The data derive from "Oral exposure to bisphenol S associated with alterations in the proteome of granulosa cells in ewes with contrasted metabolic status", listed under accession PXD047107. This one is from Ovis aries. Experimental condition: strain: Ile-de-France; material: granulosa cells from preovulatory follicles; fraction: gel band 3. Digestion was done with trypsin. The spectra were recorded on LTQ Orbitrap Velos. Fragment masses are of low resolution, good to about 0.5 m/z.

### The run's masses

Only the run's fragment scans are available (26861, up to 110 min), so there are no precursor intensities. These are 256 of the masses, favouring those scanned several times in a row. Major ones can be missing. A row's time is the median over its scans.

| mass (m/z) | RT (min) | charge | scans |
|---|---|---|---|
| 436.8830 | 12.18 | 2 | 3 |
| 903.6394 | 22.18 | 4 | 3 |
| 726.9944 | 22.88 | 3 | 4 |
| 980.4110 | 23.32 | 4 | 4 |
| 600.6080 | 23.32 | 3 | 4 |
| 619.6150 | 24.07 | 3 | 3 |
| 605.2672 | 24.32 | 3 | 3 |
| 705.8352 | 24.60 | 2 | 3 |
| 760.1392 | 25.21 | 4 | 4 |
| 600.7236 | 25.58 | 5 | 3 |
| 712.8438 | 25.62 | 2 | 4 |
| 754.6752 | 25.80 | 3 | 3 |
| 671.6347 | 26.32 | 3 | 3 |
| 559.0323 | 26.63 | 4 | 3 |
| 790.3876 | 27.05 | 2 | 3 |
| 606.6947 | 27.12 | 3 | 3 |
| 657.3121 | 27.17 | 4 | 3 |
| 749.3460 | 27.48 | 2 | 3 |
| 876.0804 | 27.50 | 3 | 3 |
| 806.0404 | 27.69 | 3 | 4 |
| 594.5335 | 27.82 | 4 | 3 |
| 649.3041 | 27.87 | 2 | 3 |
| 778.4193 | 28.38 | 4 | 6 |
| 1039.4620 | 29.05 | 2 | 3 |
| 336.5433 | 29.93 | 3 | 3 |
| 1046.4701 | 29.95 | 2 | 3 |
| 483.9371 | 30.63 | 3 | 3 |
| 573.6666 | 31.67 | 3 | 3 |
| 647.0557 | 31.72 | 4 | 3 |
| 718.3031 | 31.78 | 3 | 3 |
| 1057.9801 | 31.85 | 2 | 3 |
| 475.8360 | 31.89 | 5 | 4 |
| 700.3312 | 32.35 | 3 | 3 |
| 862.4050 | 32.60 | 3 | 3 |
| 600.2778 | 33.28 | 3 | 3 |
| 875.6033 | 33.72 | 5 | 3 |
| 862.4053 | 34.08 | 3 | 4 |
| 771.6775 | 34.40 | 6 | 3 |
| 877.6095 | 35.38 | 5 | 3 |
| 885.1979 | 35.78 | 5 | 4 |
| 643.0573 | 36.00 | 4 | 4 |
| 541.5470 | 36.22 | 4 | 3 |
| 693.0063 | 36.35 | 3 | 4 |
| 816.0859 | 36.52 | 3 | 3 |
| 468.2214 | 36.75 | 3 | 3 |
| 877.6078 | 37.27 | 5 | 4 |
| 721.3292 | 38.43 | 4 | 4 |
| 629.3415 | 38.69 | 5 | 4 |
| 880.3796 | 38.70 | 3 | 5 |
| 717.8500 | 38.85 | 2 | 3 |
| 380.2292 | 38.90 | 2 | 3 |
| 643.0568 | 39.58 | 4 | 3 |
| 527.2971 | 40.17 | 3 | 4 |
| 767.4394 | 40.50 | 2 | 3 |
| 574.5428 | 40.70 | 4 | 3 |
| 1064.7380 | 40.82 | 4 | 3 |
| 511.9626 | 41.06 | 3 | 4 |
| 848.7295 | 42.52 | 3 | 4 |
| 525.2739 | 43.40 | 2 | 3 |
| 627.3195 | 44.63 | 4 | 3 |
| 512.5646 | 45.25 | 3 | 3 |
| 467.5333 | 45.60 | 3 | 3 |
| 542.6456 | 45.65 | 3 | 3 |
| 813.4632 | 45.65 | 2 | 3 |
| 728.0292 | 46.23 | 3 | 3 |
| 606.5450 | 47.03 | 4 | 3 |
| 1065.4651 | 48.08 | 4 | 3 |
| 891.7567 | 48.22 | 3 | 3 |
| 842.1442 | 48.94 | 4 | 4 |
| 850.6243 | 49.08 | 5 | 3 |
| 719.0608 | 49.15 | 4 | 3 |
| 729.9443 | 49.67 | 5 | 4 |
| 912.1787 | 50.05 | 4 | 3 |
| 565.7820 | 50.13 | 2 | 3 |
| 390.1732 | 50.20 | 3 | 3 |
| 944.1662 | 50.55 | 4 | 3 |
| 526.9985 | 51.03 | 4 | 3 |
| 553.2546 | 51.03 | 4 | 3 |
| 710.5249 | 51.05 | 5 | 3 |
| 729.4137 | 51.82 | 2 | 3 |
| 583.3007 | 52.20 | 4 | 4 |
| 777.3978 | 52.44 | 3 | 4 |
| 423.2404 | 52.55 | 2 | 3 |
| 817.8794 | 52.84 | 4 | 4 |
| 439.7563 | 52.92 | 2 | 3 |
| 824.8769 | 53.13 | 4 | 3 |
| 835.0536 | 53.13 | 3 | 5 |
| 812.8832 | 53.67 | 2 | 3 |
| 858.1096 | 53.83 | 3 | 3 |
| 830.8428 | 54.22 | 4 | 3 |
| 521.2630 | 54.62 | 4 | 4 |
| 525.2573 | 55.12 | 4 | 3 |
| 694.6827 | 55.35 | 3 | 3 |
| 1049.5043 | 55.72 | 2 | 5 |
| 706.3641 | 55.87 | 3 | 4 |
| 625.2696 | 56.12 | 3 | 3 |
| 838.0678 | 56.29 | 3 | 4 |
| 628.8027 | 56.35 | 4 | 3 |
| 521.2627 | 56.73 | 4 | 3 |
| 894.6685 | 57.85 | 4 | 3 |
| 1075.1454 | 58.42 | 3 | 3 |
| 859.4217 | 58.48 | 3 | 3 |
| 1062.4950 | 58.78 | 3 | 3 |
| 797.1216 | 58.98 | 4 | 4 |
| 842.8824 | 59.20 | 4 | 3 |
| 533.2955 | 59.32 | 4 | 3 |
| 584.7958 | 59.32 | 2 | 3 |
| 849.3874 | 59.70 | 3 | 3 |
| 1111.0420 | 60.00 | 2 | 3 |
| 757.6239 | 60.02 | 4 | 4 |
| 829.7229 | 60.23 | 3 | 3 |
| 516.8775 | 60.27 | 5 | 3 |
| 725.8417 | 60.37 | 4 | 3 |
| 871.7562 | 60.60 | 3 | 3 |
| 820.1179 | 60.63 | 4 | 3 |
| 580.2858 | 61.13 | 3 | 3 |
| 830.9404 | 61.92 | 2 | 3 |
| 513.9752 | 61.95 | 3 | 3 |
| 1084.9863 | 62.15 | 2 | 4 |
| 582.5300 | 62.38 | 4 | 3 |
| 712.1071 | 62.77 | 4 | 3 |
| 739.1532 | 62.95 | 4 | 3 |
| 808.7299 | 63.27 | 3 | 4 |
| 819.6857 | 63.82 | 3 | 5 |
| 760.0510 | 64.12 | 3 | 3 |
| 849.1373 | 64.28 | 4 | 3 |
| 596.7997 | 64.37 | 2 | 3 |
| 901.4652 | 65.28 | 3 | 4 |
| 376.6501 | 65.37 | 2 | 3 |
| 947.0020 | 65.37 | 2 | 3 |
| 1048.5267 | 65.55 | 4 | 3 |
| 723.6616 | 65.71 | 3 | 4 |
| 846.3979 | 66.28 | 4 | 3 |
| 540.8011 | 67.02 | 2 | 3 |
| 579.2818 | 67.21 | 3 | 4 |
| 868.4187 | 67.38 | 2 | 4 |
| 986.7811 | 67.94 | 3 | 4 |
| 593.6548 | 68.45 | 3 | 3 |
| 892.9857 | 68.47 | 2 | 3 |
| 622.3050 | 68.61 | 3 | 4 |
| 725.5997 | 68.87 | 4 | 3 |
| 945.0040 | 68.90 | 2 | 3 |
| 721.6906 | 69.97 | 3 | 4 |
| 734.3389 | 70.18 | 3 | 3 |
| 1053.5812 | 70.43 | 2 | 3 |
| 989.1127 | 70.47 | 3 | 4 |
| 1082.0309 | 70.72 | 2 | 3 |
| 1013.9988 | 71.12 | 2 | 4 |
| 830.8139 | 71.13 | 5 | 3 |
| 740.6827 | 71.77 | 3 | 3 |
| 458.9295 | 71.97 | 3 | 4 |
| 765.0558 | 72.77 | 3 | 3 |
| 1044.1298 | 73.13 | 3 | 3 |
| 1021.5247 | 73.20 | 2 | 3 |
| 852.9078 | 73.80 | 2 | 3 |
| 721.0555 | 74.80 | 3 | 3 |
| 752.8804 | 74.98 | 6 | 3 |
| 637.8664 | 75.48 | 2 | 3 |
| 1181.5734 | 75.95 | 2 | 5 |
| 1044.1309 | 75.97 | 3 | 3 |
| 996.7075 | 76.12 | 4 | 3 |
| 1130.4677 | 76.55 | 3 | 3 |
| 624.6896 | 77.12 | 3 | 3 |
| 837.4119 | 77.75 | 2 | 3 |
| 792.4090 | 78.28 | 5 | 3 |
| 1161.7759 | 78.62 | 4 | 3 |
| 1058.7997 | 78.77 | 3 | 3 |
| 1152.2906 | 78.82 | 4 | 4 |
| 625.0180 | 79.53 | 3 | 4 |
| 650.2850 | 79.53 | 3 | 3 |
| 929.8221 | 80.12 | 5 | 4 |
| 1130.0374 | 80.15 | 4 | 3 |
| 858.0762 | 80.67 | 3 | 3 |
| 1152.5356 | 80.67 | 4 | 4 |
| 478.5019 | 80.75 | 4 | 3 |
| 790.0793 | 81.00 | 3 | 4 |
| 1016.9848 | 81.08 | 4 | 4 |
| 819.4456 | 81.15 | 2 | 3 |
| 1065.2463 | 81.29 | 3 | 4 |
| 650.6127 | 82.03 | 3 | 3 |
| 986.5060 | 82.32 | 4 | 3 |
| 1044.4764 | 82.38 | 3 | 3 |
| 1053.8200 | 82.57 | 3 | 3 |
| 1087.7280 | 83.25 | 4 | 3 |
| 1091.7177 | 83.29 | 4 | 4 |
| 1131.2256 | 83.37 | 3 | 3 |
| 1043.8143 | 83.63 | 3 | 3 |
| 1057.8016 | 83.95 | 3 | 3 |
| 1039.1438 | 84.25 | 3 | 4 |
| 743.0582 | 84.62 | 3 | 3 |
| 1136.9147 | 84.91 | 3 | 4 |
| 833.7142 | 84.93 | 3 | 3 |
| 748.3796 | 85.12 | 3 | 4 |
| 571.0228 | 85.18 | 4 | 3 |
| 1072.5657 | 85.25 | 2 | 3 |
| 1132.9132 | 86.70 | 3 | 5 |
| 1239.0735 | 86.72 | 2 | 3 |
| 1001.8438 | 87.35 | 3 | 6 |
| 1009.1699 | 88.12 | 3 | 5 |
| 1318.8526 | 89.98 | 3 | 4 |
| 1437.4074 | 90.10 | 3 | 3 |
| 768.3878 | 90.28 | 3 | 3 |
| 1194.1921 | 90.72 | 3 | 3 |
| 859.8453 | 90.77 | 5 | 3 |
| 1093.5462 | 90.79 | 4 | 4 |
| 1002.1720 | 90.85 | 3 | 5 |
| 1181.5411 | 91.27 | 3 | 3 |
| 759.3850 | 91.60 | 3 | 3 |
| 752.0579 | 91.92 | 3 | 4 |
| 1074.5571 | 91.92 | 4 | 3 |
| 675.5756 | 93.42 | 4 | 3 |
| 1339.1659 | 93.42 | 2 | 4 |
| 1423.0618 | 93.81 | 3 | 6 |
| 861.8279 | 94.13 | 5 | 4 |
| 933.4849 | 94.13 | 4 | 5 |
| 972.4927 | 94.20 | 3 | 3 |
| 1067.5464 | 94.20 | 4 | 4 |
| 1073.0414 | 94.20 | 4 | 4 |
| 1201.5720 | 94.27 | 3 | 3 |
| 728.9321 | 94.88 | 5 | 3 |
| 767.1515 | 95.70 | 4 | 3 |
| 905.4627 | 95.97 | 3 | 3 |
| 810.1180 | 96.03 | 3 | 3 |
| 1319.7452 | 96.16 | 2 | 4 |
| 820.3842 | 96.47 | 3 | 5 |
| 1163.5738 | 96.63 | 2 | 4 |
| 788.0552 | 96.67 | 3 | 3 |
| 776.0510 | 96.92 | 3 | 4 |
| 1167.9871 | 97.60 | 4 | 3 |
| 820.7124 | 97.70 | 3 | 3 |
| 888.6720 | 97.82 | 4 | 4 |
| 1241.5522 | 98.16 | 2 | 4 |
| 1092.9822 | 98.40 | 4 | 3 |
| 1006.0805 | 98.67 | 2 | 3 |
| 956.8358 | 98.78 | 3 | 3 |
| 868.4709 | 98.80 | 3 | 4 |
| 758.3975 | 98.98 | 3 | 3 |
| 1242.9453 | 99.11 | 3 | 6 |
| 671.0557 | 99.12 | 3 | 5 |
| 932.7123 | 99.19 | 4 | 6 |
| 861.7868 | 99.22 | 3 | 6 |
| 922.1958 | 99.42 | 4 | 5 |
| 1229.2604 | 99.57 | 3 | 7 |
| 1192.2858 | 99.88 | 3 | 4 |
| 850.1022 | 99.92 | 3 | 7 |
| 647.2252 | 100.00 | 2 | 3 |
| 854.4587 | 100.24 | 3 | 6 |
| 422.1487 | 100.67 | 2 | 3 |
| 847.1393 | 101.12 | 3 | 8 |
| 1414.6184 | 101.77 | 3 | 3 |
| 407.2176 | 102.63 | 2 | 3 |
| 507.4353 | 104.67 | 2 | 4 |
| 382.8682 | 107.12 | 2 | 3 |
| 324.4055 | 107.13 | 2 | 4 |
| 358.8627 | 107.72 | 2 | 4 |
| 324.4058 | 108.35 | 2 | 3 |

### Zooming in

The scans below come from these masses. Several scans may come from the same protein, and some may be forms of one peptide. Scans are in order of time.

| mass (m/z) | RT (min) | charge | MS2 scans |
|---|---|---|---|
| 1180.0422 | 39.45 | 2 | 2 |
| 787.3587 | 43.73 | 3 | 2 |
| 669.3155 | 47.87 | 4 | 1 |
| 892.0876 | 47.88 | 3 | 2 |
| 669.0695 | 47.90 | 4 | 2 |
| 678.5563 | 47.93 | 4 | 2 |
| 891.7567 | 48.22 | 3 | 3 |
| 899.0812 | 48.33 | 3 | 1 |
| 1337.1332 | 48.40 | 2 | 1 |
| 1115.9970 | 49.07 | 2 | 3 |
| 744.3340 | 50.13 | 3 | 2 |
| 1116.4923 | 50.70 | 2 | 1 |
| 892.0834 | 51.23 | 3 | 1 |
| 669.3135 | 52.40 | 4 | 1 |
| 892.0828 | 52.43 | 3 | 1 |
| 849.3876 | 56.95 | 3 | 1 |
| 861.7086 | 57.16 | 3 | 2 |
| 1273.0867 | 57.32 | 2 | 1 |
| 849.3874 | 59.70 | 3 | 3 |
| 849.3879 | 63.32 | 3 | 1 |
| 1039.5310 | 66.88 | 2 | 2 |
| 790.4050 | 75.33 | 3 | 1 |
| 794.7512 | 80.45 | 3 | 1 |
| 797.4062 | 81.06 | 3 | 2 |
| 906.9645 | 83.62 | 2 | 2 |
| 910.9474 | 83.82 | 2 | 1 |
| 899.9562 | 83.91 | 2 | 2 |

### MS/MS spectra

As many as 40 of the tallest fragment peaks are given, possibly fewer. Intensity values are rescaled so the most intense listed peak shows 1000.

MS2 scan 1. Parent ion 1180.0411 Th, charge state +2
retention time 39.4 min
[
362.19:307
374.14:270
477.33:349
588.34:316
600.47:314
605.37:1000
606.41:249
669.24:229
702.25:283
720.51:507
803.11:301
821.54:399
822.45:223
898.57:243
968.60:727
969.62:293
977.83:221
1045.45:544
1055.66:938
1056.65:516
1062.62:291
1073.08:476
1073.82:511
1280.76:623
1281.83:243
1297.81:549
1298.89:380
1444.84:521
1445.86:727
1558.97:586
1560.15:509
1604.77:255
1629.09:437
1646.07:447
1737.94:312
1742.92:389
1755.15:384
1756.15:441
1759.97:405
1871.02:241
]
Leading candidate: VDGVTQNSNFQNSFTDQDSKK
How sure: 99%
Next best: none in contention
Peak assignments: 477.33 y4 | 605.37 y5 | 720.51 y6 | 821.54 y7 | 968.60 y8 | 1055.66 y9 | 1297.81 y11 | 1444.84 y12 | 1558.97 y13 | 1646.07 y14 | 1759.97 y15 | 1073.08 y19²⁺ | 600.47 b6 | 1062.62 b10 | 1871.02 y16-NH3 | 898.57 b9-NH3 | 1737.94 b16-NH3 | 606.41 y5 M+1 | 822.45 y7 M+1 | 969.62 y8 M+1 | 1056.65 y9 M+1 | 1298.89 y11 M+1 | 1560.15 y13 M+1

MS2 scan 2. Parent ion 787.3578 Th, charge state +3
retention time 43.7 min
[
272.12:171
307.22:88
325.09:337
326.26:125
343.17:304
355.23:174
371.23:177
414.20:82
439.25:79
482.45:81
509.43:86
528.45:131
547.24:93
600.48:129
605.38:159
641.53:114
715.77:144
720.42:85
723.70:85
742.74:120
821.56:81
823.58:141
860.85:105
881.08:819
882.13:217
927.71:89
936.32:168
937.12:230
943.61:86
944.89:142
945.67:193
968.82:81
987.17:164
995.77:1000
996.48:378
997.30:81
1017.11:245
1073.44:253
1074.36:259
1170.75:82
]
Compared with scan 1, this peptide measures about 0.98 Da heavier. Recurring here: scan 1's b6, y5, y6, y7 and y19²⁺.
Leading candidate: VDGVTQNSNFQN(deam)SFTDQDSKK
How sure: 60%
Next best: VDGVTQN(deam)SNFQNSFTDQDSKK 20%; VDGVTQNSN(deam)FQNSFTDQDSKK 10%
Peak assignments for the leading candidate: 605.38 y5 | 720.42 y6 | 821.56 y7 | 528.45 y9²⁺ | 1170.75 y10 | 723.70 y12²⁺ | 881.08 y15²⁺ | 944.89 y16²⁺ | 995.77 y17²⁺ | 1073.44 y19²⁺ | 272.12 b3 | 371.23 b4 | 600.48 b6 | 343.17 a4

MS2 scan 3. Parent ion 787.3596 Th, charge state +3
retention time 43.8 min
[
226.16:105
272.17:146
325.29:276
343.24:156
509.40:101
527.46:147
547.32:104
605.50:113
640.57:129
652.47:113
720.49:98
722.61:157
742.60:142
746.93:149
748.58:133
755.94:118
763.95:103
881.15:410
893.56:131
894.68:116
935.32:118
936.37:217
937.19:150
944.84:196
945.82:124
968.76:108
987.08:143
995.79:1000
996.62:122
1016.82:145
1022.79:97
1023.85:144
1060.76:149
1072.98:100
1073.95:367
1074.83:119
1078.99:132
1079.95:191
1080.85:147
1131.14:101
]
Leading candidate: VDGVTQNSN(deam)FQNSFTDQDSKK
How sure: 50%
Next best: VDGVTQN(deam)SNFQNSFTDQDSKK 30%; VDGVTQNSNFQN(deam)SFTDQDSKK 15%
Peak assignments for the leading candidate: 605.50 y5 | 720.49 y6 | 881.15 y15²⁺ | 944.84 y16²⁺ | 995.79 y17²⁺ | 1073.95 y19²⁺ | 1131.14 y20²⁺ | 272.17 b3 | 343.24 a4

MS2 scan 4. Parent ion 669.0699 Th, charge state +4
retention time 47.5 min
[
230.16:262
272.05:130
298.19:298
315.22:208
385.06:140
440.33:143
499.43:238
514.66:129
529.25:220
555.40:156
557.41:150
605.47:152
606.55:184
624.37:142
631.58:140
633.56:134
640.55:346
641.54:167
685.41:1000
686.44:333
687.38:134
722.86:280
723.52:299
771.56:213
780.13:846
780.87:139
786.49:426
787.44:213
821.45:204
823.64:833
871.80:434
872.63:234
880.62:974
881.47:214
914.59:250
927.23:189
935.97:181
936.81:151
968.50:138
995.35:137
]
Relative to scan 1, this peptide measures about 314.18 Da heavier. The peaks in common include scan 1's y5, y7 and y8. Moved by the same mass: scan 1's b6 to 914.59 (b8 here).
Leading candidate: WKVDGVTQNSNFQNSFTDQDSKK
How sure: 99%
Next best: none in contention
Peak assignments: 605.47 y5 | 821.45 y7 | 968.50 y8 | 722.86 y12²⁺ | 780.13 y13²⁺ | 823.64 y14²⁺ | 880.62 y15²⁺ | 995.35 y17²⁺ | 315.22 b2 | 529.25 b4 | 685.41 b6 | 786.49 b7 | 914.59 b8 | 927.23 b16²⁺ | 640.55 y11-H2O²⁺ | 298.19 b2-NH3 | 606.55 b11-H2O²⁺ | 686.44 b6 M+1 | 787.44 b7 M+1

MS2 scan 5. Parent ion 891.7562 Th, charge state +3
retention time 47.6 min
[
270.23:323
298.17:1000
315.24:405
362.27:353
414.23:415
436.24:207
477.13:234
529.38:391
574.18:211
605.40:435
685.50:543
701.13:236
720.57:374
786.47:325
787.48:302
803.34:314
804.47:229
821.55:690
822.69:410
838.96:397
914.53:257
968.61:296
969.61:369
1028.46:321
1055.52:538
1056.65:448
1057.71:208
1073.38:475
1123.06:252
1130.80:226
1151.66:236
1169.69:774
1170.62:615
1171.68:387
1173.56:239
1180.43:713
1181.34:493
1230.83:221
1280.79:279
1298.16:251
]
The same neutral mass as scan 4, in a different charge state and at about the same time. Shared peaks include scan 4's b2, b4, b6, b7, b8, y5, y7 and y8.
Leading candidate: WKVDGVTQNSNFQNSFTDQDSKK
How sure: 99%
Next best: none in contention
Peak assignments: 362.27 y3 | 477.13 y4 | 605.40 y5 | 720.57 y6 | 821.55 y7 | 968.61 y8 | 1055.52 y9 | 1169.69 y10 | 1073.38 y19²⁺ | 1130.80 y20²⁺ | 1180.43 y21²⁺ | 315.24 b2 | 414.23 b3 | 529.38 b4 | 685.50 b6 | 786.47 b7 | 914.53 b8 | 1028.46 b9 | 1151.66 y10-H2O | 822.69 y7 M+1 | 1056.65 y9 M+1 | 1170.62 y10 M+1

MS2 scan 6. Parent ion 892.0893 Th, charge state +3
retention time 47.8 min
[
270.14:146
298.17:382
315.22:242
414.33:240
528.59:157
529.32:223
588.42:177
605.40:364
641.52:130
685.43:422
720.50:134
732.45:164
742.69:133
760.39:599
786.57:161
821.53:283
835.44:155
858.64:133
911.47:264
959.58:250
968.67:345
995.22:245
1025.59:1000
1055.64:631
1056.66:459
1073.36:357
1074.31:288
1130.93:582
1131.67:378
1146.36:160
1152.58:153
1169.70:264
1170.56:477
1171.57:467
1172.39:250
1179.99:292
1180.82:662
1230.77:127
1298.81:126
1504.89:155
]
Leading candidate: WKVDGVTQNSNFQNSFTDQDSKK via the M+1 peak
How sure: 50%
Next best: WKVDGVTQNSNFQN(deam)SFTDQDSKK 25%; WKVDGVTQNSN(deam)FQNSFTDQDSKK 5%; other 20%
Peak assignments for the leading candidate: 605.40 y5 | 720.50 y6 | 821.53 y7 | 1055.64 y9 | 528.59 y9²⁺ | 1169.70 y10 | 995.22 y17²⁺ | 1073.36 y19²⁺ | 1130.93 y20²⁺ | 1179.99 y21²⁺ | 315.22 b2 | 414.33 b3 | 529.32 b4 | 685.43 b6 | 786.57 b7 | 1504.89 b13 | 588.42 y5-NH3 | 1152.58 y10-NH3 | 968.67 y8 or b17-H2O²⁺ | 1056.66 y9 M+1

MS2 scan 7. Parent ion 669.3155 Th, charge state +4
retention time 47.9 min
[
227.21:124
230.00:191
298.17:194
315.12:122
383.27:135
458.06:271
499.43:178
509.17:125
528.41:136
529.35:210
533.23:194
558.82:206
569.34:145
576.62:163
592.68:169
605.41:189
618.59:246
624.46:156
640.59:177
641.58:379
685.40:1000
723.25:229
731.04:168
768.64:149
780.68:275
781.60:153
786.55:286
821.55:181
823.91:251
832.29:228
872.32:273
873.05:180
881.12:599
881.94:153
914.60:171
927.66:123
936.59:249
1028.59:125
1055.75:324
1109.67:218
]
Against scan 4, this peptide measures about 0.98 Da heavier. The peaks in common include that scan's b4, b6, b7, b8, b16²⁺, y5, y7 and y14²⁺.
Leading candidate: WKVDGVTQNSNFQN(deam)SFTDQDSKK
How sure: 60%
Next best: WKVDGVTQNSN(deam)FQNSFTDQDSKK 20%; WKVDGVTQNSNFQ(deam)NSFTDQDSKK 10%
Peak assignments for the leading candidate: 605.41 y5 | 821.55 y7 | 1055.75 y9 | 528.41 y9²⁺ | 780.68 y13²⁺ | 823.91 y14²⁺ | 881.12 y15²⁺ | 529.35 b4 | 685.40 b6 | 786.55 b7 | 914.60 b8 | 458.06 b8²⁺ | 1028.59 b9 | 927.66 b16²⁺ | 298.17 b2-NH3 | 569.34 b5-NH3

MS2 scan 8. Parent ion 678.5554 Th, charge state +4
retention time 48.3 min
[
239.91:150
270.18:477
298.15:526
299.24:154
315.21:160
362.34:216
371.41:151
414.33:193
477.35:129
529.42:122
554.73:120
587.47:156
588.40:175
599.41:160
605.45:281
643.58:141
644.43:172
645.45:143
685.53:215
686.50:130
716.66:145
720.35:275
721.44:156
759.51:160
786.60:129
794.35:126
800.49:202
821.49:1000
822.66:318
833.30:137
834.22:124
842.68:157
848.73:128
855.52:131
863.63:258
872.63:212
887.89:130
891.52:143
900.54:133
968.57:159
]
Leading candidate: none found

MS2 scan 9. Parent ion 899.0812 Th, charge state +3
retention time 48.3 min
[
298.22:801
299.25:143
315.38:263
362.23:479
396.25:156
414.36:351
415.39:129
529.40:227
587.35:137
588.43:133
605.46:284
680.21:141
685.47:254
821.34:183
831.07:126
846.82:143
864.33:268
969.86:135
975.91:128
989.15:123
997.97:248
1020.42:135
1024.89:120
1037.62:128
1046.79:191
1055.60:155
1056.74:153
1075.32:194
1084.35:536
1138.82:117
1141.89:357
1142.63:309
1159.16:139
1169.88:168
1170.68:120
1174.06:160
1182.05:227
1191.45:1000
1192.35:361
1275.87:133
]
Leading candidate: unknown

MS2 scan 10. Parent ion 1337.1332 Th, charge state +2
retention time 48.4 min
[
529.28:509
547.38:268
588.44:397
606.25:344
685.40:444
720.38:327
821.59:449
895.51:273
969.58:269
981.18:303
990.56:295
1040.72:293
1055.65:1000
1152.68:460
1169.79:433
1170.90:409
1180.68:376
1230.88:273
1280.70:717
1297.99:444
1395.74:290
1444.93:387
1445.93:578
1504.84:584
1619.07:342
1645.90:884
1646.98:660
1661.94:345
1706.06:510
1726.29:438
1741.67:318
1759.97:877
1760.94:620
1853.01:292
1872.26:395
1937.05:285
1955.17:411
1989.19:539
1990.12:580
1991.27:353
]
The same neutral mass as scan 4, in a different charge state. The peaks in common include scan 4's b4, b6 and y7.
Leading candidate: WKVDGVTQNSNFQNSFTDQDSKK
How sure: 99%
Next best: none in contention
Peak assignments: 720.38 y6 | 821.59 y7 | 1055.65 y9 | 1169.79 y10 | 1297.99 y11 | 1444.93 y12 | 1645.90 y14 | 1759.97 y15 | 1989.19 y17 | 529.28 b4 | 685.40 b6 | 1504.84 b13 | 1619.07 b14 | 1706.06 b15 | 1853.01 b16 | 1937.05 b17-NH3 | 1646.98 y14 M+1 | 1760.94 y15 M+1 | 1990.12 y17 M+1

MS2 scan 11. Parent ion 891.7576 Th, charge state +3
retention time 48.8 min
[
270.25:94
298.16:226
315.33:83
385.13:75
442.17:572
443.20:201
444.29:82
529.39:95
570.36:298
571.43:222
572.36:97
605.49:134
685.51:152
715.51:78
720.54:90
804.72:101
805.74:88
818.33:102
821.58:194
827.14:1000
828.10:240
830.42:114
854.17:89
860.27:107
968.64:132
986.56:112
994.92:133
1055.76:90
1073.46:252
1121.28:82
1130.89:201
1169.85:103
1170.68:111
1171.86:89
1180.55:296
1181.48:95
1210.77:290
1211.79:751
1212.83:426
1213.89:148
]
The same neutral mass as scan 4, at another charge. Shared peaks include scan 4's b2, b4, b6, y5, y7 and y8.
Leading candidate: WKVDGVTQNSNFQNSFTDQDSKK
How sure: 90%
Next best: none in contention
Peak assignments: 605.49 y5 | 720.54 y6 | 821.58 y7 | 968.64 y8 | 1055.76 y9 | 1073.46 y19²⁺ | 715.51 y19³⁺ | 1130.89 y20²⁺ | 315.33 b2 | 529.39 b4 | 685.51 b6 | 385.13 b7-H2O²⁺ | 1211.79 b11-H2O | 1212.83 b11-H2O M+1

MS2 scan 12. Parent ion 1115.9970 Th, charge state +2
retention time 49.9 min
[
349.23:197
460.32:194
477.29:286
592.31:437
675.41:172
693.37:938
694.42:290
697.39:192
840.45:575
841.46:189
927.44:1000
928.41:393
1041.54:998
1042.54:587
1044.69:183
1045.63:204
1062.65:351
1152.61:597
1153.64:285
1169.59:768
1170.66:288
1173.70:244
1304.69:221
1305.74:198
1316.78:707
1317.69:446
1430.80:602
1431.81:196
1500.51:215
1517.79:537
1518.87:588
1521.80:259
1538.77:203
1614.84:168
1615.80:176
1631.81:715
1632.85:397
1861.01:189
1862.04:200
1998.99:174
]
Relative to scan 1, the neutral mass is about 128.09 Da lighter. Shared peaks include that scan's b10. Shifted by that mass: that scan's y4 to 349.23 (y3 here), y5 to 477.29 (y4 here), y6 to 592.31 (y5 here), y7 to 693.37 (y6 here), y8 to 840.45 (y7 here).
Leading candidate: VDGVTQNSNFQNSFTDQDSK
How sure: 99%
Next best: none in contention
Peak assignments: 349.23 y3 | 477.29 y4 | 592.31 y5 | 693.37 y6 | 840.45 y7 | 927.44 y8 | 1041.54 y9 | 1169.59 y10 | 1316.78 y11 | 1430.80 y12 | 1517.79 y13 | 1631.81 y14 | 1861.01 y16 | 1062.65 b10 | 1304.69 b12 | 1538.77 b14 | 460.32 y4-NH3 | 675.41 y6-H2O | 1614.84 y14-NH3 | 1998.99 y18-H2O | 697.39 b7-NH3 | 1044.69 b10-H2O | 1045.63 b10-NH3 | 1173.70 b11-NH3 | 1521.80 b14-NH3 | 694.42 y6 M+1 | 841.46 y7 M+1 | 928.41 y8 M+1 | 1042.54 y9 M+1 | 1170.66 y10 M+1 | 1305.74 b12 M+1 | 1317.69 y11 M+1 | 1431.81 y12 M+1 | 1518.87 y13 M+1 | 1615.80 y14-NH3 M+1 | 1632.85 y14 M+1 | 1862.04 y16 M+1

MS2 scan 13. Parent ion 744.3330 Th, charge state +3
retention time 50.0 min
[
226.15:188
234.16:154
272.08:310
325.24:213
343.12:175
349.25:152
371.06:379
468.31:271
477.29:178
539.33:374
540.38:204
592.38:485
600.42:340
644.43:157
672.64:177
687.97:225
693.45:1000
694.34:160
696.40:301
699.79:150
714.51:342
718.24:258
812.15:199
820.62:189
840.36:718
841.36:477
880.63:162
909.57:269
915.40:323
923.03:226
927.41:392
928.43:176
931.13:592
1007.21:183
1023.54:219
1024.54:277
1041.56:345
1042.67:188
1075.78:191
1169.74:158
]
The same neutral mass as scan 12, in a different charge state and at about the same time. Recurring here: that scan's y3, y4, y5, y6, y7, y8, y9 and y10.
Leading candidate: VDGVTQNSNFQNSFTDQDSK
How sure: 99%
Next best: none in contention
Peak assignments: 234.16 y2 | 349.25 y3 | 477.29 y4 | 592.38 y5 | 693.45 y6 | 840.36 y7 | 927.41 y8 | 1041.56 y9 | 1169.74 y10 | 880.63 y15²⁺ | 931.13 y16²⁺ | 272.08 b3 | 371.06 b4 | 600.42 b6 | 714.51 b7 | 915.40 b9 | 696.40 b13²⁺ | 820.62 b15²⁺ | 909.57 y8-H2O | 1023.54 y9-H2O | 1024.54 y9-NH3 | 694.34 y6 M+1 | 841.36 y7 M+1 | 928.43 y8 M+1 | 1042.67 y9 M+1

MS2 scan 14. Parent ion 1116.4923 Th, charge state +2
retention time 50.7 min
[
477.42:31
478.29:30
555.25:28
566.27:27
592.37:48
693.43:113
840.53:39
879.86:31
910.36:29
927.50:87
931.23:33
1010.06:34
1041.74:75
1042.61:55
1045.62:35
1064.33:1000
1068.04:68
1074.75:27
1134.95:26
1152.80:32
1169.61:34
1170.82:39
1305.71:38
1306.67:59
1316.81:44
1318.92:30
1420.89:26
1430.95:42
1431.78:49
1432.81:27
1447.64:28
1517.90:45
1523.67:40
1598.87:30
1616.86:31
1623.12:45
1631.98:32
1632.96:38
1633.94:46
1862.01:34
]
Leading candidate: VDGVTQN(deam)SNFQNSFTDQDSK
How sure: 45%
Next best: VDGVTQNSN(deam)FQNSFTDQDSK 20%; VDGVTQNSNFQNSFTDQDSK via the M+1 peak 15%; VDGVTQ(deam)NSNFQNSFTDQDSK 15%
Peak assignments for the leading candidate: 477.42 y4 | 592.37 y5 | 693.43 y6 | 840.53 y7 | 927.50 y8 | 1041.74 y9 | 1169.61 y10 | 1316.81 y11 | 1430.95 y12 | 1517.90 y13 | 1632.96 y14 | 1862.01 y16 | 1305.71 b12 | 1152.80 y10-NH3 | 1045.62 b10-H2O | 1042.61 y9 M+1 | 1633.94 y14 M+1

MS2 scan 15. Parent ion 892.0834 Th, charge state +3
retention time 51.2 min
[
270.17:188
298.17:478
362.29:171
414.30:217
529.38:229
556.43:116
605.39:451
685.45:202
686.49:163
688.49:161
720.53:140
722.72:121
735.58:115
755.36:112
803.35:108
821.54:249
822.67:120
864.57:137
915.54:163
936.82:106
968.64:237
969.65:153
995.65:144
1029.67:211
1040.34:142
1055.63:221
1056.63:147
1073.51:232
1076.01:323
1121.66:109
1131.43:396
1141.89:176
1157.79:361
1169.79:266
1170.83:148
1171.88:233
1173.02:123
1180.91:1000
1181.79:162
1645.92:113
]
Relative to scan 10, this peptide measures about 0.98 Da heavier. Shared peaks include scan 10's b4, b6, y6, y7, y9, y10 and y14.
Leading candidate: WKVDGVTQN(deam)SNFQNSFTDQDSKK
How sure: 50%
Next best: WKVDGVTQNSN(deam)FQNSFTDQDSKK 25%; WKVDGVTQNSNFQN(deam)SFTDQDSKK 10%; WKVDGVTQ(deam)NSNFQNSFTDQDSKK 10%
Peak assignments for the leading candidate: 362.29 y3 | 605.39 y5 | 720.53 y6 | 821.54 y7 | 968.64 y8 | 1055.63 y9 | 1169.79 y10 | 1645.92 y14 | 995.65 y17²⁺ | 1073.51 y19²⁺ | 1131.43 y20²⁺ | 1180.91 y21²⁺ | 414.30 b3 | 529.38 b4 | 685.45 b6 | 1029.67 b9 | 1171.88 y21-H2O²⁺ | 298.17 b2-NH3 | 822.67 y7 M+1 | 969.65 y8 M+1 | 1056.63 y9 M+1 | 1170.83 y10 M+1

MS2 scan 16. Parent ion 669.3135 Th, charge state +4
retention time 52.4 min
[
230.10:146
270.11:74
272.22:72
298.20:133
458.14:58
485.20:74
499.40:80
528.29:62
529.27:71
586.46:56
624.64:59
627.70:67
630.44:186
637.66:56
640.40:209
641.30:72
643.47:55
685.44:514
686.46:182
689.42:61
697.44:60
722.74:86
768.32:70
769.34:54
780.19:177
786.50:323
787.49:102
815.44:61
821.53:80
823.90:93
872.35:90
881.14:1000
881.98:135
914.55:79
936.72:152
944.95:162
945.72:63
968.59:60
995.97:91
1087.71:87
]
Against scan 10, this peptide measures about 0.97 Da heavier. The peaks in common include scan 10's b4, b6 and y7.
Leading candidate: WKVDGVTQNSN(deam)FQNSFTDQDSKK
How sure: 70%
Next best: WKVDGVTQNSNFQN(deam)SFTDQDSKK 10%; WKVDGVTQN(deam)SNFQNSFTDQDSKK 10%
Peak assignments for the leading candidate: 821.53 y7 | 968.59 y8 | 528.29 y9²⁺ | 722.74 y12²⁺ | 780.19 y13²⁺ | 823.90 y14²⁺ | 881.14 y15²⁺ | 944.95 y16²⁺ | 630.44 y16³⁺ | 529.27 b4 | 586.46 b5 | 685.44 b6 | 786.50 b7 | 914.55 b8 | 689.42 b12²⁺ | 640.40 y11-H2O²⁺ | 298.20 b2-NH3 | 768.32 b7-H2O | 1087.71 a10 | 872.35 y15-H2O²⁺ or y15-NH3²⁺ | 686.46 b6 M+1 | 787.49 b7 M+1

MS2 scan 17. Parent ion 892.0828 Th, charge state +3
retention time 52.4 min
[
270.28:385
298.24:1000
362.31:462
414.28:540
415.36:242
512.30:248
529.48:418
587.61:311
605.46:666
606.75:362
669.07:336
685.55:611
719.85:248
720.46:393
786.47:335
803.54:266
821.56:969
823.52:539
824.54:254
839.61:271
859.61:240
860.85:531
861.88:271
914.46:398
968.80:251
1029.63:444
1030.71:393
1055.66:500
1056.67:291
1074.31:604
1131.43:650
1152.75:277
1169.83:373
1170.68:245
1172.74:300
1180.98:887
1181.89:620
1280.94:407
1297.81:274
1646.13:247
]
Against scan 10, this peptide measures about 0.97 Da heavier. Recurring here: that scan's b4, b6, y6, y7, y9, y10, y11 and y14.
Leading candidate: WKVDGVTQN(deam)SNFQNSFTDQDSKK
How sure: 85%
Next best: WKVDGVTQNSN(deam)FQNSFTDQDSKK 5%
Peak assignments for the leading candidate: 362.31 y3 | 605.46 y5 | 720.46 y6 | 821.56 y7 | 968.80 y8 | 1055.66 y9 | 1169.83 y10 | 1297.81 y11 | 1646.13 y14 | 823.52 y14²⁺ | 1131.43 y20²⁺ | 1180.98 y21²⁺ | 414.28 b3 | 529.48 b4 | 685.55 b6 | 786.47 b7 | 914.46 b8 | 1029.63 b9 | 803.54 y7-H2O | 1152.75 y10-NH3 | 298.24 b2-NH3 | 512.30 b4-NH3 | 1056.67 y9 M+1 | 1170.68 y10 M+1

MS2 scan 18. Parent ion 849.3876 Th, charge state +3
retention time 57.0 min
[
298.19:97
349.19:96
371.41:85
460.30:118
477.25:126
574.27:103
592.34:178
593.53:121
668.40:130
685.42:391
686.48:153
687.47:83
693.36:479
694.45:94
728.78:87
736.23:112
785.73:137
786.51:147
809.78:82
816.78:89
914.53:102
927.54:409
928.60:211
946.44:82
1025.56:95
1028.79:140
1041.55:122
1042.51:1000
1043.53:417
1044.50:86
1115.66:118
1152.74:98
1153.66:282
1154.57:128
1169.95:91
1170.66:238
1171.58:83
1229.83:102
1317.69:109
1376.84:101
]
Compared with scan 17, this peptide measures about 128.09 Da lighter. Shared peaks include that scan's b6, b7 and b8. Shifted by that mass: that scan's y5 to 477.25 (y4 here), y6 to 592.34 (y5 here), y7 to 693.36 (y6 here), y9 to 927.54 (y8 here).
Leading candidate: WKVDGVTQNSNFQN(deam)SFTDQDSK
How sure: 80%
Next best: other 20%
Peak assignments: 349.19 y3 | 477.25 y4 | 592.34 y5 | 693.36 y6 | 927.54 y8 | 1042.51 y9 | 1170.66 y10 | 1317.69 y11 | 816.78 y14²⁺ | 685.42 b6 | 786.51 b7 | 914.53 b8 | 1115.66 b10 | 1376.84 b12 | 460.30 y4-NH3 | 574.27 y5-H2O | 1025.56 y9-NH3 | 298.19 b2-NH3 | 668.40 b6-NH3 | 686.48 b6 M+1 | 694.45 y6 M+1 | 928.60 y8 M+1 | 1043.53 y9 M+1 | 1171.58 y10 M+1

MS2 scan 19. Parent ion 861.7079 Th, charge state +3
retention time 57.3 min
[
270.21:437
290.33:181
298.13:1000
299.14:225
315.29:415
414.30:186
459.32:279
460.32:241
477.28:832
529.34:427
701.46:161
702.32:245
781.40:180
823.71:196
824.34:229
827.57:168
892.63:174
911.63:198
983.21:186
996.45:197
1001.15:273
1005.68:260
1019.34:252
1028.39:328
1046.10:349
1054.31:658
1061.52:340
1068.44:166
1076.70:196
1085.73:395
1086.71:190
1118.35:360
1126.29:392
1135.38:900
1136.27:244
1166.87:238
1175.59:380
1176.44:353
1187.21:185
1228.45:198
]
Leading candidate: unidentified

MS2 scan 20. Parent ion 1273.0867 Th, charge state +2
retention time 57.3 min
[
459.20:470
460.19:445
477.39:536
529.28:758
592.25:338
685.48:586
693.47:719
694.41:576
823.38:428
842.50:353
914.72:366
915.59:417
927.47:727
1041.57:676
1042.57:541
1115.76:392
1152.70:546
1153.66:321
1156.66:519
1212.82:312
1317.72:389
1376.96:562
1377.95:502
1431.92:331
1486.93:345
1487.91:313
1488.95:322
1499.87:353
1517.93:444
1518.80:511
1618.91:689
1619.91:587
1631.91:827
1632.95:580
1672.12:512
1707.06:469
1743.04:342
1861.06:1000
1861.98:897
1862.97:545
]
Compared with scan 5, the neutral mass is about 128.09 Da lighter. Shared peaks include scan 5's b4, b6 and b8. Shifted by that mass: scan 5's y5 to 477.39 (y4 here), y6 to 592.25 (y5 here), y7 to 693.47 (y6 here), y9 to 927.47 (y8 here), y10 to 1041.57 (y9 here).
Leading candidate: WKVDGVTQNSNFQNSFTDQDSK
How sure: 99%
Next best: none in contention
Peak assignments: 477.39 y4 | 592.25 y5 | 693.47 y6 | 927.47 y8 | 1041.57 y9 | 1517.93 y13 | 1631.91 y14 | 1861.06 y16 | 529.28 b4 | 685.48 b6 | 914.72 b8 | 1115.76 b10 | 1376.96 b12 | 1618.91 b14 | 1156.66 b20²⁺ | 1042.57 y9 M+1 | 1377.95 b12 M+1 | 1518.80 y13 M+1 | 1619.91 b14 M+1 | 1632.95 y14 M+1 | 1861.98 y16 M+1

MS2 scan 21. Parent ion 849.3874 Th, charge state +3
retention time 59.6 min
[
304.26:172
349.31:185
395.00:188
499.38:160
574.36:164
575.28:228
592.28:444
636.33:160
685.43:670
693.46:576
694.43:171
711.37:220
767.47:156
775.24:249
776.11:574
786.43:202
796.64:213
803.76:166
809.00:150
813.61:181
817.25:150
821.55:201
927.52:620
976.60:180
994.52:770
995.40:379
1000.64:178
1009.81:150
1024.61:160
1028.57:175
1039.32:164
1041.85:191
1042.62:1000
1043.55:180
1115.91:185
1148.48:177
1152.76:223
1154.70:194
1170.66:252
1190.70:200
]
Against scan 20, this peptide measures about 0.98 Da heavier. Shared peaks include scan 20's b6, y5, y6 and y8.
Leading candidate: WKVDGVTQNSNFQN(deam)SFTDQDSK
How sure: 85%
Next best: WKVDGVTQNSN(deam)FQNSFTDQDSK 5%
Peak assignments for the leading candidate: 349.31 y3 | 592.28 y5 | 693.46 y6 | 927.52 y8 | 1042.62 y9 | 1170.66 y10 | 817.25 y14²⁺ | 1009.81 y18²⁺ | 685.43 b6 | 786.43 b7 | 1028.57 b9 | 574.36 y5-H2O | 575.28 y5-NH3 | 1024.61 y9-H2O | 1000.64 a9 or y18-H2O²⁺ | 694.43 y6 M+1 | 1043.55 y9 M+1

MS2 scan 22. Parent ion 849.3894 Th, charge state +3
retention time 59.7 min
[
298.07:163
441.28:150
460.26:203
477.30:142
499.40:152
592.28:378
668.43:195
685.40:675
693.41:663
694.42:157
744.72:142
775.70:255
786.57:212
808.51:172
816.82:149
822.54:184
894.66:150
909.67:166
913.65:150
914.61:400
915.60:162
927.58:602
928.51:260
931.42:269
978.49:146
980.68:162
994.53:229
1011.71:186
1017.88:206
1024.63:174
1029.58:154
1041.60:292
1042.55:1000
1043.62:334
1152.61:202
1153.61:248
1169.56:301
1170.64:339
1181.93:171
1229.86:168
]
Leading candidate: WKVDGVTQNSNFQN(deam)SFTDQDSK
How sure: 50%
Next best: WKVDGVTQN(deam)SNFQNSFTDQDSK 20%; WKVDGVTQNSNFQNSFTDQDSK via the M+1 peak 10%; WKVDGVTQNSN(deam)FQNSFTDQDSK 5%
Peak assignments for the leading candidate: 477.30 y4 | 592.28 y5 | 693.41 y6 | 1042.55 y9 | 1170.64 y10 | 816.82 y14²⁺ | 931.42 y16²⁺ | 685.40 b6 | 786.57 b7 | 914.61 b8 | 460.26 y4-NH3 | 822.54 y7-H2O | 1152.61 y10-H2O | 1153.61 y10-NH3 | 668.43 b6-NH3 | 927.58 y8 or b16²⁺ | 694.42 y6 M+1 | 915.60 b8 M+1 | 1043.62 y9 M+1

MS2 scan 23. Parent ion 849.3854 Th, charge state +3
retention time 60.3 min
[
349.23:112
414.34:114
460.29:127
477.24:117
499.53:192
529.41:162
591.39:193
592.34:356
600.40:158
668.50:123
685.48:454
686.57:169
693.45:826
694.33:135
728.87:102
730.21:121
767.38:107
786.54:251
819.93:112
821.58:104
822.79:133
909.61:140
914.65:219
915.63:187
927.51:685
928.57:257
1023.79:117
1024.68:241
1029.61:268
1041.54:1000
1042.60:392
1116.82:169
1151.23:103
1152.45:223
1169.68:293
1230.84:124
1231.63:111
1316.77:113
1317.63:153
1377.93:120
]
Same precursor as scan 21. A modification may sit on another residue here, which would move the fragments between the two sites. Shared peaks include scan 21's b6, b7, y3, y5, y6 and y8.
Leading candidate: WKVDGVTQN(deam)SNFQNSFTDQDSK
How sure: 65%
Next best: WKVDGVTQNSN(deam)FQNSFTDQDSK 20%; WKVDGVTQ(deam)NSNFQNSFTDQDSK 10%
Peak assignments for the leading candidate: 349.23 y3 | 477.24 y4 | 592.34 y5 | 693.45 y6 | 927.51 y8 | 1041.54 y9 | 1169.68 y10 | 1316.77 y11 | 1116.82 y20²⁺ | 414.34 b3 | 529.41 b4 | 685.48 b6 | 786.54 b7 | 914.65 b8 | 1029.61 b9 | 460.29 y4-NH3 | 909.61 y8-H2O | 668.50 b6-NH3 | 686.57 b6 M+1 | 694.33 y6 M+1 | 928.57 y8 M+1 | 1042.60 y9 M+1

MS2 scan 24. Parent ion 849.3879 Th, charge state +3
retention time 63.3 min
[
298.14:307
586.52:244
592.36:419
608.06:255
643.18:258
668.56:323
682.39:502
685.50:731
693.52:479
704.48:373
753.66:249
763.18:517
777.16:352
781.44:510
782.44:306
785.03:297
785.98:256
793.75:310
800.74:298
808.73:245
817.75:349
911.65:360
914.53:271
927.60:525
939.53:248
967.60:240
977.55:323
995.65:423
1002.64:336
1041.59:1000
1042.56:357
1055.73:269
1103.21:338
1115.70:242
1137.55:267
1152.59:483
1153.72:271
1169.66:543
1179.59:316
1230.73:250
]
Leading candidate: WKVDGVTQNSN(deam)FQNSFTDQDSK
How sure: 35%
Next best: WKVDGVTQN(deam)SNFQNSFTDQDSK 30%; WKVDGVTQNSNFQNSFTDQDSK via the M+1 peak 25%
Peak assignments for the leading candidate: 592.36 y5 | 693.52 y6 | 1041.59 y9 | 1169.66 y10 | 586.52 b5 | 685.50 b6 | 914.53 b8 | 1115.70 b10 | 1230.73 b11 | 753.66 b13²⁺ | 927.60 y8 or b16²⁺ | 1042.56 y9 M+1

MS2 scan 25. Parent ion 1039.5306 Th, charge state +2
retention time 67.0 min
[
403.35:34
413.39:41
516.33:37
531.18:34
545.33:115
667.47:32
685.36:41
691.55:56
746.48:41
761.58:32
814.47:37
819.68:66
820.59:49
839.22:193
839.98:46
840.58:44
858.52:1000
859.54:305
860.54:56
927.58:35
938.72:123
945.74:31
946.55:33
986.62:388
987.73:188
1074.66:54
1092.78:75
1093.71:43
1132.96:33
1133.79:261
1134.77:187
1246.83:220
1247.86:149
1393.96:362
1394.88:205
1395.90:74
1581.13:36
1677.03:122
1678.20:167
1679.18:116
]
Leading candidate: SDAQPSVFLFKPSEEQLR
How sure: 99%
Next best: none in contention
Peak assignments: 545.33 y4 | 761.58 y6 | 858.52 y7 | 986.62 y8 | 1133.79 y9 | 1246.83 y10 | 1393.96 y11 | 1677.03 y14 | 839.22 y14²⁺ | 938.72 y16²⁺ | 685.36 b7 | 945.74 b9 | 1092.78 b10 | 840.58 y7-H2O | 667.47 b7-H2O | 814.47 b8-H2O | 927.58 b9-H2O | 1074.66 b10-H2O | 859.54 y7 M+1 | 987.73 y8 M+1 | 1093.71 b10 M+1 | 1134.77 y9 M+1 | 1247.86 y10 M+1 | 1394.88 y11 M+1

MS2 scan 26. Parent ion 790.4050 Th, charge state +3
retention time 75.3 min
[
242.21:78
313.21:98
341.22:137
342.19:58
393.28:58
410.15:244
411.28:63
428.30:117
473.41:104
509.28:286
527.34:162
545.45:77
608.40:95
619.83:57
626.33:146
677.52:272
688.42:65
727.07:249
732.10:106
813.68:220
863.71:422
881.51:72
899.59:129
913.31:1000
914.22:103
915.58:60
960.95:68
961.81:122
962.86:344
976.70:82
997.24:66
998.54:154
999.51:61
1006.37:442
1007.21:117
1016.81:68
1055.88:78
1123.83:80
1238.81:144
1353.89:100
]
Leading candidate: TGTVSVVC(cam)LVN(deam)DFYPKDINVK
How sure: 99%
Next best: none in contention
Peak assignments: 473.41 y4 | 813.68 y7 | 976.70 y8 | 1123.83 y9 | 1238.81 y10 | 619.83 y10²⁺ | 1353.89 y11 | 677.52 y11²⁺ | 727.07 y12²⁺ | 863.71 y14²⁺ | 913.31 y15²⁺ | 962.86 y16²⁺ | 1006.37 y17²⁺ | 1055.88 y18²⁺ | 545.45 b6 | 1016.81 b10 | 242.21 b3-H2O | 428.30 b5-H2O | 527.34 b6-H2O | 899.59 b9-H2O | 688.42 b13-H2O²⁺

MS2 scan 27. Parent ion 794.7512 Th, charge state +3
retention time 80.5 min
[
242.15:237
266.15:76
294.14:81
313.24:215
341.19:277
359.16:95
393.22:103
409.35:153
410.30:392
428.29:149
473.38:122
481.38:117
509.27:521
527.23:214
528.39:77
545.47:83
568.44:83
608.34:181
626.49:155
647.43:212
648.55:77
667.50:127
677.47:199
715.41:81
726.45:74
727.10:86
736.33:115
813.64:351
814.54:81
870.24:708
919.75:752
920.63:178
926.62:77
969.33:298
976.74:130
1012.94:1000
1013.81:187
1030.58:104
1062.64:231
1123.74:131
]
Relative to scan 26, the neutral mass is about 13.04 Da heavier. Recurring here: that scan's b6, y4, y7, y8 and y9. Moved by the same mass, divided by the ion's charge: scan 26's y14²⁺ to 870.24, y15²⁺ to 919.75, y16²⁺ to 969.33, y17²⁺ to 1012.94.
Leading candidate: TGTVSVVC(pam)LVNDFYPKDINVK
How sure: 70%
Next best: other 30%
Peak assignments: 473.38 y4 | 813.64 y7 | 976.74 y8 | 1123.74 y9 | 726.45 y12²⁺ | 870.24 y14²⁺ | 919.75 y15²⁺ | 969.33 y16²⁺ | 1012.94 y17²⁺ | 545.47 b6 | 1030.58 b10 | 242.15 b3-H2O | 341.19 b4-H2O | 428.29 b5-H2O | 626.49 b7-H2O | 359.16 b4 or y6²⁺ | 814.54 y7 M+1

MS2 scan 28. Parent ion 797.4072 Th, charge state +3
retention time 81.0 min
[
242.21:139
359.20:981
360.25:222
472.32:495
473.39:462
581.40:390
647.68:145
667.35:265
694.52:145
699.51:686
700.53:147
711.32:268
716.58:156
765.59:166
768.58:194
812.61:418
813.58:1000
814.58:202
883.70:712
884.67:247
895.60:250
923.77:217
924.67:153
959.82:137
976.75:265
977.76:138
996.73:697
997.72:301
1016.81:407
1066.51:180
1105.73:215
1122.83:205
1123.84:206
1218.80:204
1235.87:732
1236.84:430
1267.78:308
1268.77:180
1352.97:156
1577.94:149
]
Relative to scan 26, the neutral mass is about 21.01 Da heavier. Recurring here: scan 26's y7, y8 and y9. Shifted by that mass, divided by the ion's charge: that scan's y15²⁺ to 923.77, y18²⁺ to 1066.51.
Leading candidate: TGTVSVVC(cam)LVNDFYPKDINVK and a sodium ion in place of a proton (+21.982 Da), position not fixed by the fragments
How sure: 90%
Next best: none in contention
Peak assignments: 716.58 y6 | 813.58 y7 | 976.75 y8 | 1123.84 y9 | 923.77 y15²⁺ | 1066.51 y18²⁺ | 711.32 y18³⁺ | 359.20 b4 | 1267.78 b12 | 1577.94 b14 | 959.82 b17²⁺ | 1122.83 b20²⁺ | 1105.73 y9-H2O | 242.21 b3-H2O | 1016.81 y17²⁺ or b10 | 814.58 y7 M+1 | 977.76 y8 M+1 | 1268.77 b12 M+1

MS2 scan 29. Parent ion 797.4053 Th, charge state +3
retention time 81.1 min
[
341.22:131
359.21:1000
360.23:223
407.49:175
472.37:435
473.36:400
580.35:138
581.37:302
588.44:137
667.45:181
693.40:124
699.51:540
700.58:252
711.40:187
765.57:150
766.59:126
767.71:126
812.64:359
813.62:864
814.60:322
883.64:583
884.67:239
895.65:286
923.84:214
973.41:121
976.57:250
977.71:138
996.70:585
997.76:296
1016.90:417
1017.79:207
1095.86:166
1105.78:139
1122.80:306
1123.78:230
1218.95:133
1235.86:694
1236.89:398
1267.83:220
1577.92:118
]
Same precursor as scan 28 and at about the same time. Shared peaks include that scan's b4, b12, b14, b20²⁺, y7, y8, y15²⁺ and y18³⁺.
Leading candidate: TGTVSVVC(cam)LVNDFYPKDINVK, carrying a sodium ion in place of a proton (+21.982 Da) at an undetermined site
How sure: 90%
Next best: none in contention
Peak assignments: 588.44 y5 | 813.62 y7 | 407.49 y7²⁺ | 976.57 y8 | 923.84 y15²⁺ | 973.41 y16²⁺ | 1016.90 y17²⁺ | 711.40 y18³⁺ | 359.21 b4 | 1267.83 b12 | 1577.92 b14 | 1122.80 b20²⁺ | 1105.78 y9-H2O | 341.22 b4-H2O | 814.60 y7 M+1 | 977.71 y8 M+1

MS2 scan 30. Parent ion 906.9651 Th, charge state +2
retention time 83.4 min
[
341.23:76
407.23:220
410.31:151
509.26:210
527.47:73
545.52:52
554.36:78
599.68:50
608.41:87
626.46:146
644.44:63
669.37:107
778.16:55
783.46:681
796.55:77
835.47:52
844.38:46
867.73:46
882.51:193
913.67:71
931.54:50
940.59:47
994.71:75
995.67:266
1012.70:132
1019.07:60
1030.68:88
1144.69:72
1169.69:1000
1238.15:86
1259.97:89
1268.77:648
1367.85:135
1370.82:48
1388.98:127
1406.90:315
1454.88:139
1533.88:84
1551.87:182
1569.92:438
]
Leading candidate: TGTVSVVC(pam)LVNDFYPK
How sure: 90%
Next best: none in contention
Peak assignments: 407.23 y3 | 554.36 y4 | 669.37 y5 | 783.46 y6 | 882.51 y7 | 995.67 y8 | 1169.69 y9 | 1268.77 y10 | 1367.85 y11 | 1454.88 y12 | 545.52 b6 | 644.44 b7 | 931.54 b9 | 1030.68 b10 | 1144.69 b11 | 1406.90 b13 | 1569.92 b14 | 341.23 b4-H2O | 527.47 b6-H2O | 626.46 b7-H2O | 913.67 b9-H2O | 1012.70 b10-H2O | 1551.87 b14-H2O

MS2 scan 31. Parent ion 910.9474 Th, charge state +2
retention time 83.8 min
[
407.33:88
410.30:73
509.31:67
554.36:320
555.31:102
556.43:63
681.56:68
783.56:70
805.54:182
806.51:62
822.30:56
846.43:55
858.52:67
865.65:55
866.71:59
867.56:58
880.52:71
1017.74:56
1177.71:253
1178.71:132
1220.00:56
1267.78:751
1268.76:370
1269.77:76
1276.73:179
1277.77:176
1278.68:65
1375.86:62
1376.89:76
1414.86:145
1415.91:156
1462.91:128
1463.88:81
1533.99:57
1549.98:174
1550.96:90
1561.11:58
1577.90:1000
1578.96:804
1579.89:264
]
Against scan 29, the neutral mass is about 569.31 Da lighter. Recurring here: scan 29's b12 and b14. Shifted by that mass: scan 29's y8 to 407.33 (y3 here).
Leading candidate: TGTVSVVC(cam)LVNDFYPK plus a sodium ion in place of a proton (+21.982 Da), site not determined
How sure: 90%
Next best: none in contention
Peak assignments: 407.33 y3 | 554.36 y4 | 805.54 y6 | 1017.74 y8 | 1177.71 y9 | 1276.73 y10 | 1375.86 y11 | 1462.91 y12 | 1267.78 b12 | 1414.86 b13 | 1577.90 b14 | 1549.98 a14 | 555.31 y4 M+1 | 806.51 y6 M+1 | 1178.71 y9 M+1 | 1268.76 b12 M+1 | 1277.77 y10 M+1 | 1415.91 b13 M+1 | 1463.88 y12 M+1 | 1578.96 b14 M+1

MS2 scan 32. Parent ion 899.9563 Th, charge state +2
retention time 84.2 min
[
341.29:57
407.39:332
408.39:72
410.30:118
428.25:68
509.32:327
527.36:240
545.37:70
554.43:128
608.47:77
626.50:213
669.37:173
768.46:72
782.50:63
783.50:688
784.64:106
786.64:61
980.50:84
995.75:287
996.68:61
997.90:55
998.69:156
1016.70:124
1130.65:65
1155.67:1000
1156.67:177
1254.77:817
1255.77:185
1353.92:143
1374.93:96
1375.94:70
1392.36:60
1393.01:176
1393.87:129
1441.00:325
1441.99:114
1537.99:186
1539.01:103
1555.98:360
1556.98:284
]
Compared with scan 30, this peptide measures about 14.02 Da lighter. Shared peaks include that scan's b6, y3, y4, y5, y6 and y8. Moved by the same mass: that scan's b10 to 1016.70, b11 to 1130.65, b13 to 1393.01, b14 to 1555.98, y9 to 1155.67.
Leading candidate: TGTVSVVC(cam)LVNDFYPK
How sure: 99%
Next best: none in contention
Peak assignments: 407.39 y3 | 554.43 y4 | 669.37 y5 | 783.50 y6 | 995.75 y8 | 1155.67 y9 | 1254.77 y10 | 1353.92 y11 | 1441.00 y12 | 545.37 b6 | 1016.70 b10 | 1130.65 b11 | 1393.01 b13 | 1555.98 b14 | 341.29 b4-H2O | 428.25 b5-H2O | 527.36 b6-H2O | 626.50 b7-H2O | 786.64 b8-H2O | 998.69 b10-H2O | 1374.93 b13-H2O | 1537.99 b14-H2O | 408.39 y3 M+1 | 784.64 y6 M+1 | 996.68 y8 M+1 | 1156.67 y9 M+1 | 1255.77 y10 M+1 | 1393.87 b13 M+1 | 1441.99 y12 M+1 | 1539.01 b14-H2O M+1 | 1556.98 b14 M+1

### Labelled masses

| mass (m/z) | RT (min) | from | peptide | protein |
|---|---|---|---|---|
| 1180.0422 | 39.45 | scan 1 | VDGVTQNSNFQNSFTDQDSKK | Ig-like domain-containing protein (A0A836A6X3) |
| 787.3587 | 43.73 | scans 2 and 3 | VDGVTQNSNFQN(deam)SFTDQDSKK (site uncertain) | Ig-like domain-containing protein (A0A836A6X3) |
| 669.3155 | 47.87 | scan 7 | WKVDGVTQNSNFQN(deam)SFTDQDSKK (site uncertain) | Ig-like domain-containing protein (A0A836A6X3) |
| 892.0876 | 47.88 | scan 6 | WKVDGVTQNSNFQNSFTDQDSKK via the M+1 peak (uncertain) | Ig-like domain-containing protein (A0A836A6X3), if the peptide is right |
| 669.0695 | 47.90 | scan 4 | WKVDGVTQNSNFQNSFTDQDSKK | Ig-like domain-containing protein (A0A836A6X3) |
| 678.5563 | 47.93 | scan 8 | unlabelled | - |
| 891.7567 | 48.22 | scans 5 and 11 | WKVDGVTQNSNFQNSFTDQDSKK | Ig-like domain-containing protein (A0A836A6X3) |
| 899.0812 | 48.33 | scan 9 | unlabelled | - |
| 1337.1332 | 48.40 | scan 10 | WKVDGVTQNSNFQNSFTDQDSKK | Ig-like domain-containing protein (A0A836A6X3) |
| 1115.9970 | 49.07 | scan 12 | VDGVTQNSNFQNSFTDQDSK | Ig-like domain-containing protein (A0A836A6X3) |
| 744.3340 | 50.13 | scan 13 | VDGVTQNSNFQNSFTDQDSK | Ig-like domain-containing protein (A0A836A6X3) |
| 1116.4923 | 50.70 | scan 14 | VDGVTQN(deam)SNFQNSFTDQDSK (modification uncertain) | Ig-like domain-containing protein (A0A836A6X3) |
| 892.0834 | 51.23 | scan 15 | WKVDGVTQN(deam)SNFQNSFTDQDSKK (site uncertain) | Ig-like domain-containing protein (A0A836A6X3) |
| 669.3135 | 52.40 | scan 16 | WKVDGVTQNSN(deam)FQNSFTDQDSKK (site uncertain) | Ig-like domain-containing protein (A0A836A6X3) |
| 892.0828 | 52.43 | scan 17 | WKVDGVTQN(deam)SNFQNSFTDQDSKK (site uncertain) | Ig-like domain-containing protein (A0A836A6X3) |
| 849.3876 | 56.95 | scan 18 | WKVDGVTQNSNFQN(deam)SFTDQDSK (uncertain) | Ig-like domain-containing protein (A0A836A6X3), if the peptide is right |
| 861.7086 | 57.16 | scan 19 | unlabelled | - |
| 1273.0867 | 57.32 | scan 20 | WKVDGVTQNSNFQNSFTDQDSK | Ig-like domain-containing protein (A0A836A6X3) |
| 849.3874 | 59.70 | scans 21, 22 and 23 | WKVDGVTQNSNFQN(deam)SFTDQDSK (site uncertain) | Ig-like domain-containing protein (A0A836A6X3) |
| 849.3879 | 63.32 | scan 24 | WKVDGVTQNSN(deam)FQNSFTDQDSK (modification uncertain) | Ig-like domain-containing protein (A0A836A6X3) |
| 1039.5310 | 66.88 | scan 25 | SDAQPSVFLFKPSEEQLR | Ig-like domain-containing protein (A0A836A6X3) |
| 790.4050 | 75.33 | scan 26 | TGTVSVVC(cam)LVN(deam)DFYPKDINVK | Ig-like domain-containing protein (A0A836A6X3) |
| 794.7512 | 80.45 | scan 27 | TGTVSVVC(pam)LVNDFYPKDINVK (uncertain) | Ig-like domain-containing protein (A0A836A6X3), if the peptide is right |
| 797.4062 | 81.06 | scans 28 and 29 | TGTVSVVC(cam)LVNDFYPKDINVK and a sodium ion in place of a proton (+21.982 Da), position not fixed by the fragments | Ig-like domain-containing protein (A0A836A6X3) |
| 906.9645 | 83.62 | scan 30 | TGTVSVVC(pam)LVNDFYPK | Ig-like domain-containing protein (A0A836A6X3) |
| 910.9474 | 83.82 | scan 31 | TGTVSVVC(cam)LVNDFYPK plus a sodium ion in place of a proton (+21.982 Da), site not determined | Ig-like domain-containing protein (A0A836A6X3) |
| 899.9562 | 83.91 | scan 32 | TGTVSVVC(cam)LVNDFYPK | Ig-like domain-containing protein (A0A836A6X3) |

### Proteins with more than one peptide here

- Scans 1, 2, 3, 4, 5, 7, 10, 11, 12, 13, 14, 15, 16, 17, 20, 21, 22, 23, 24, 25, 26, 28, 29, 30, 31 and 32: 7 peptides of Ig-like domain-containing protein (JEQ12_013893, A0A836A6X3). These scans cover residues 8-69 of its 113 residues. Scans 6, 18 and 27 may belong here too.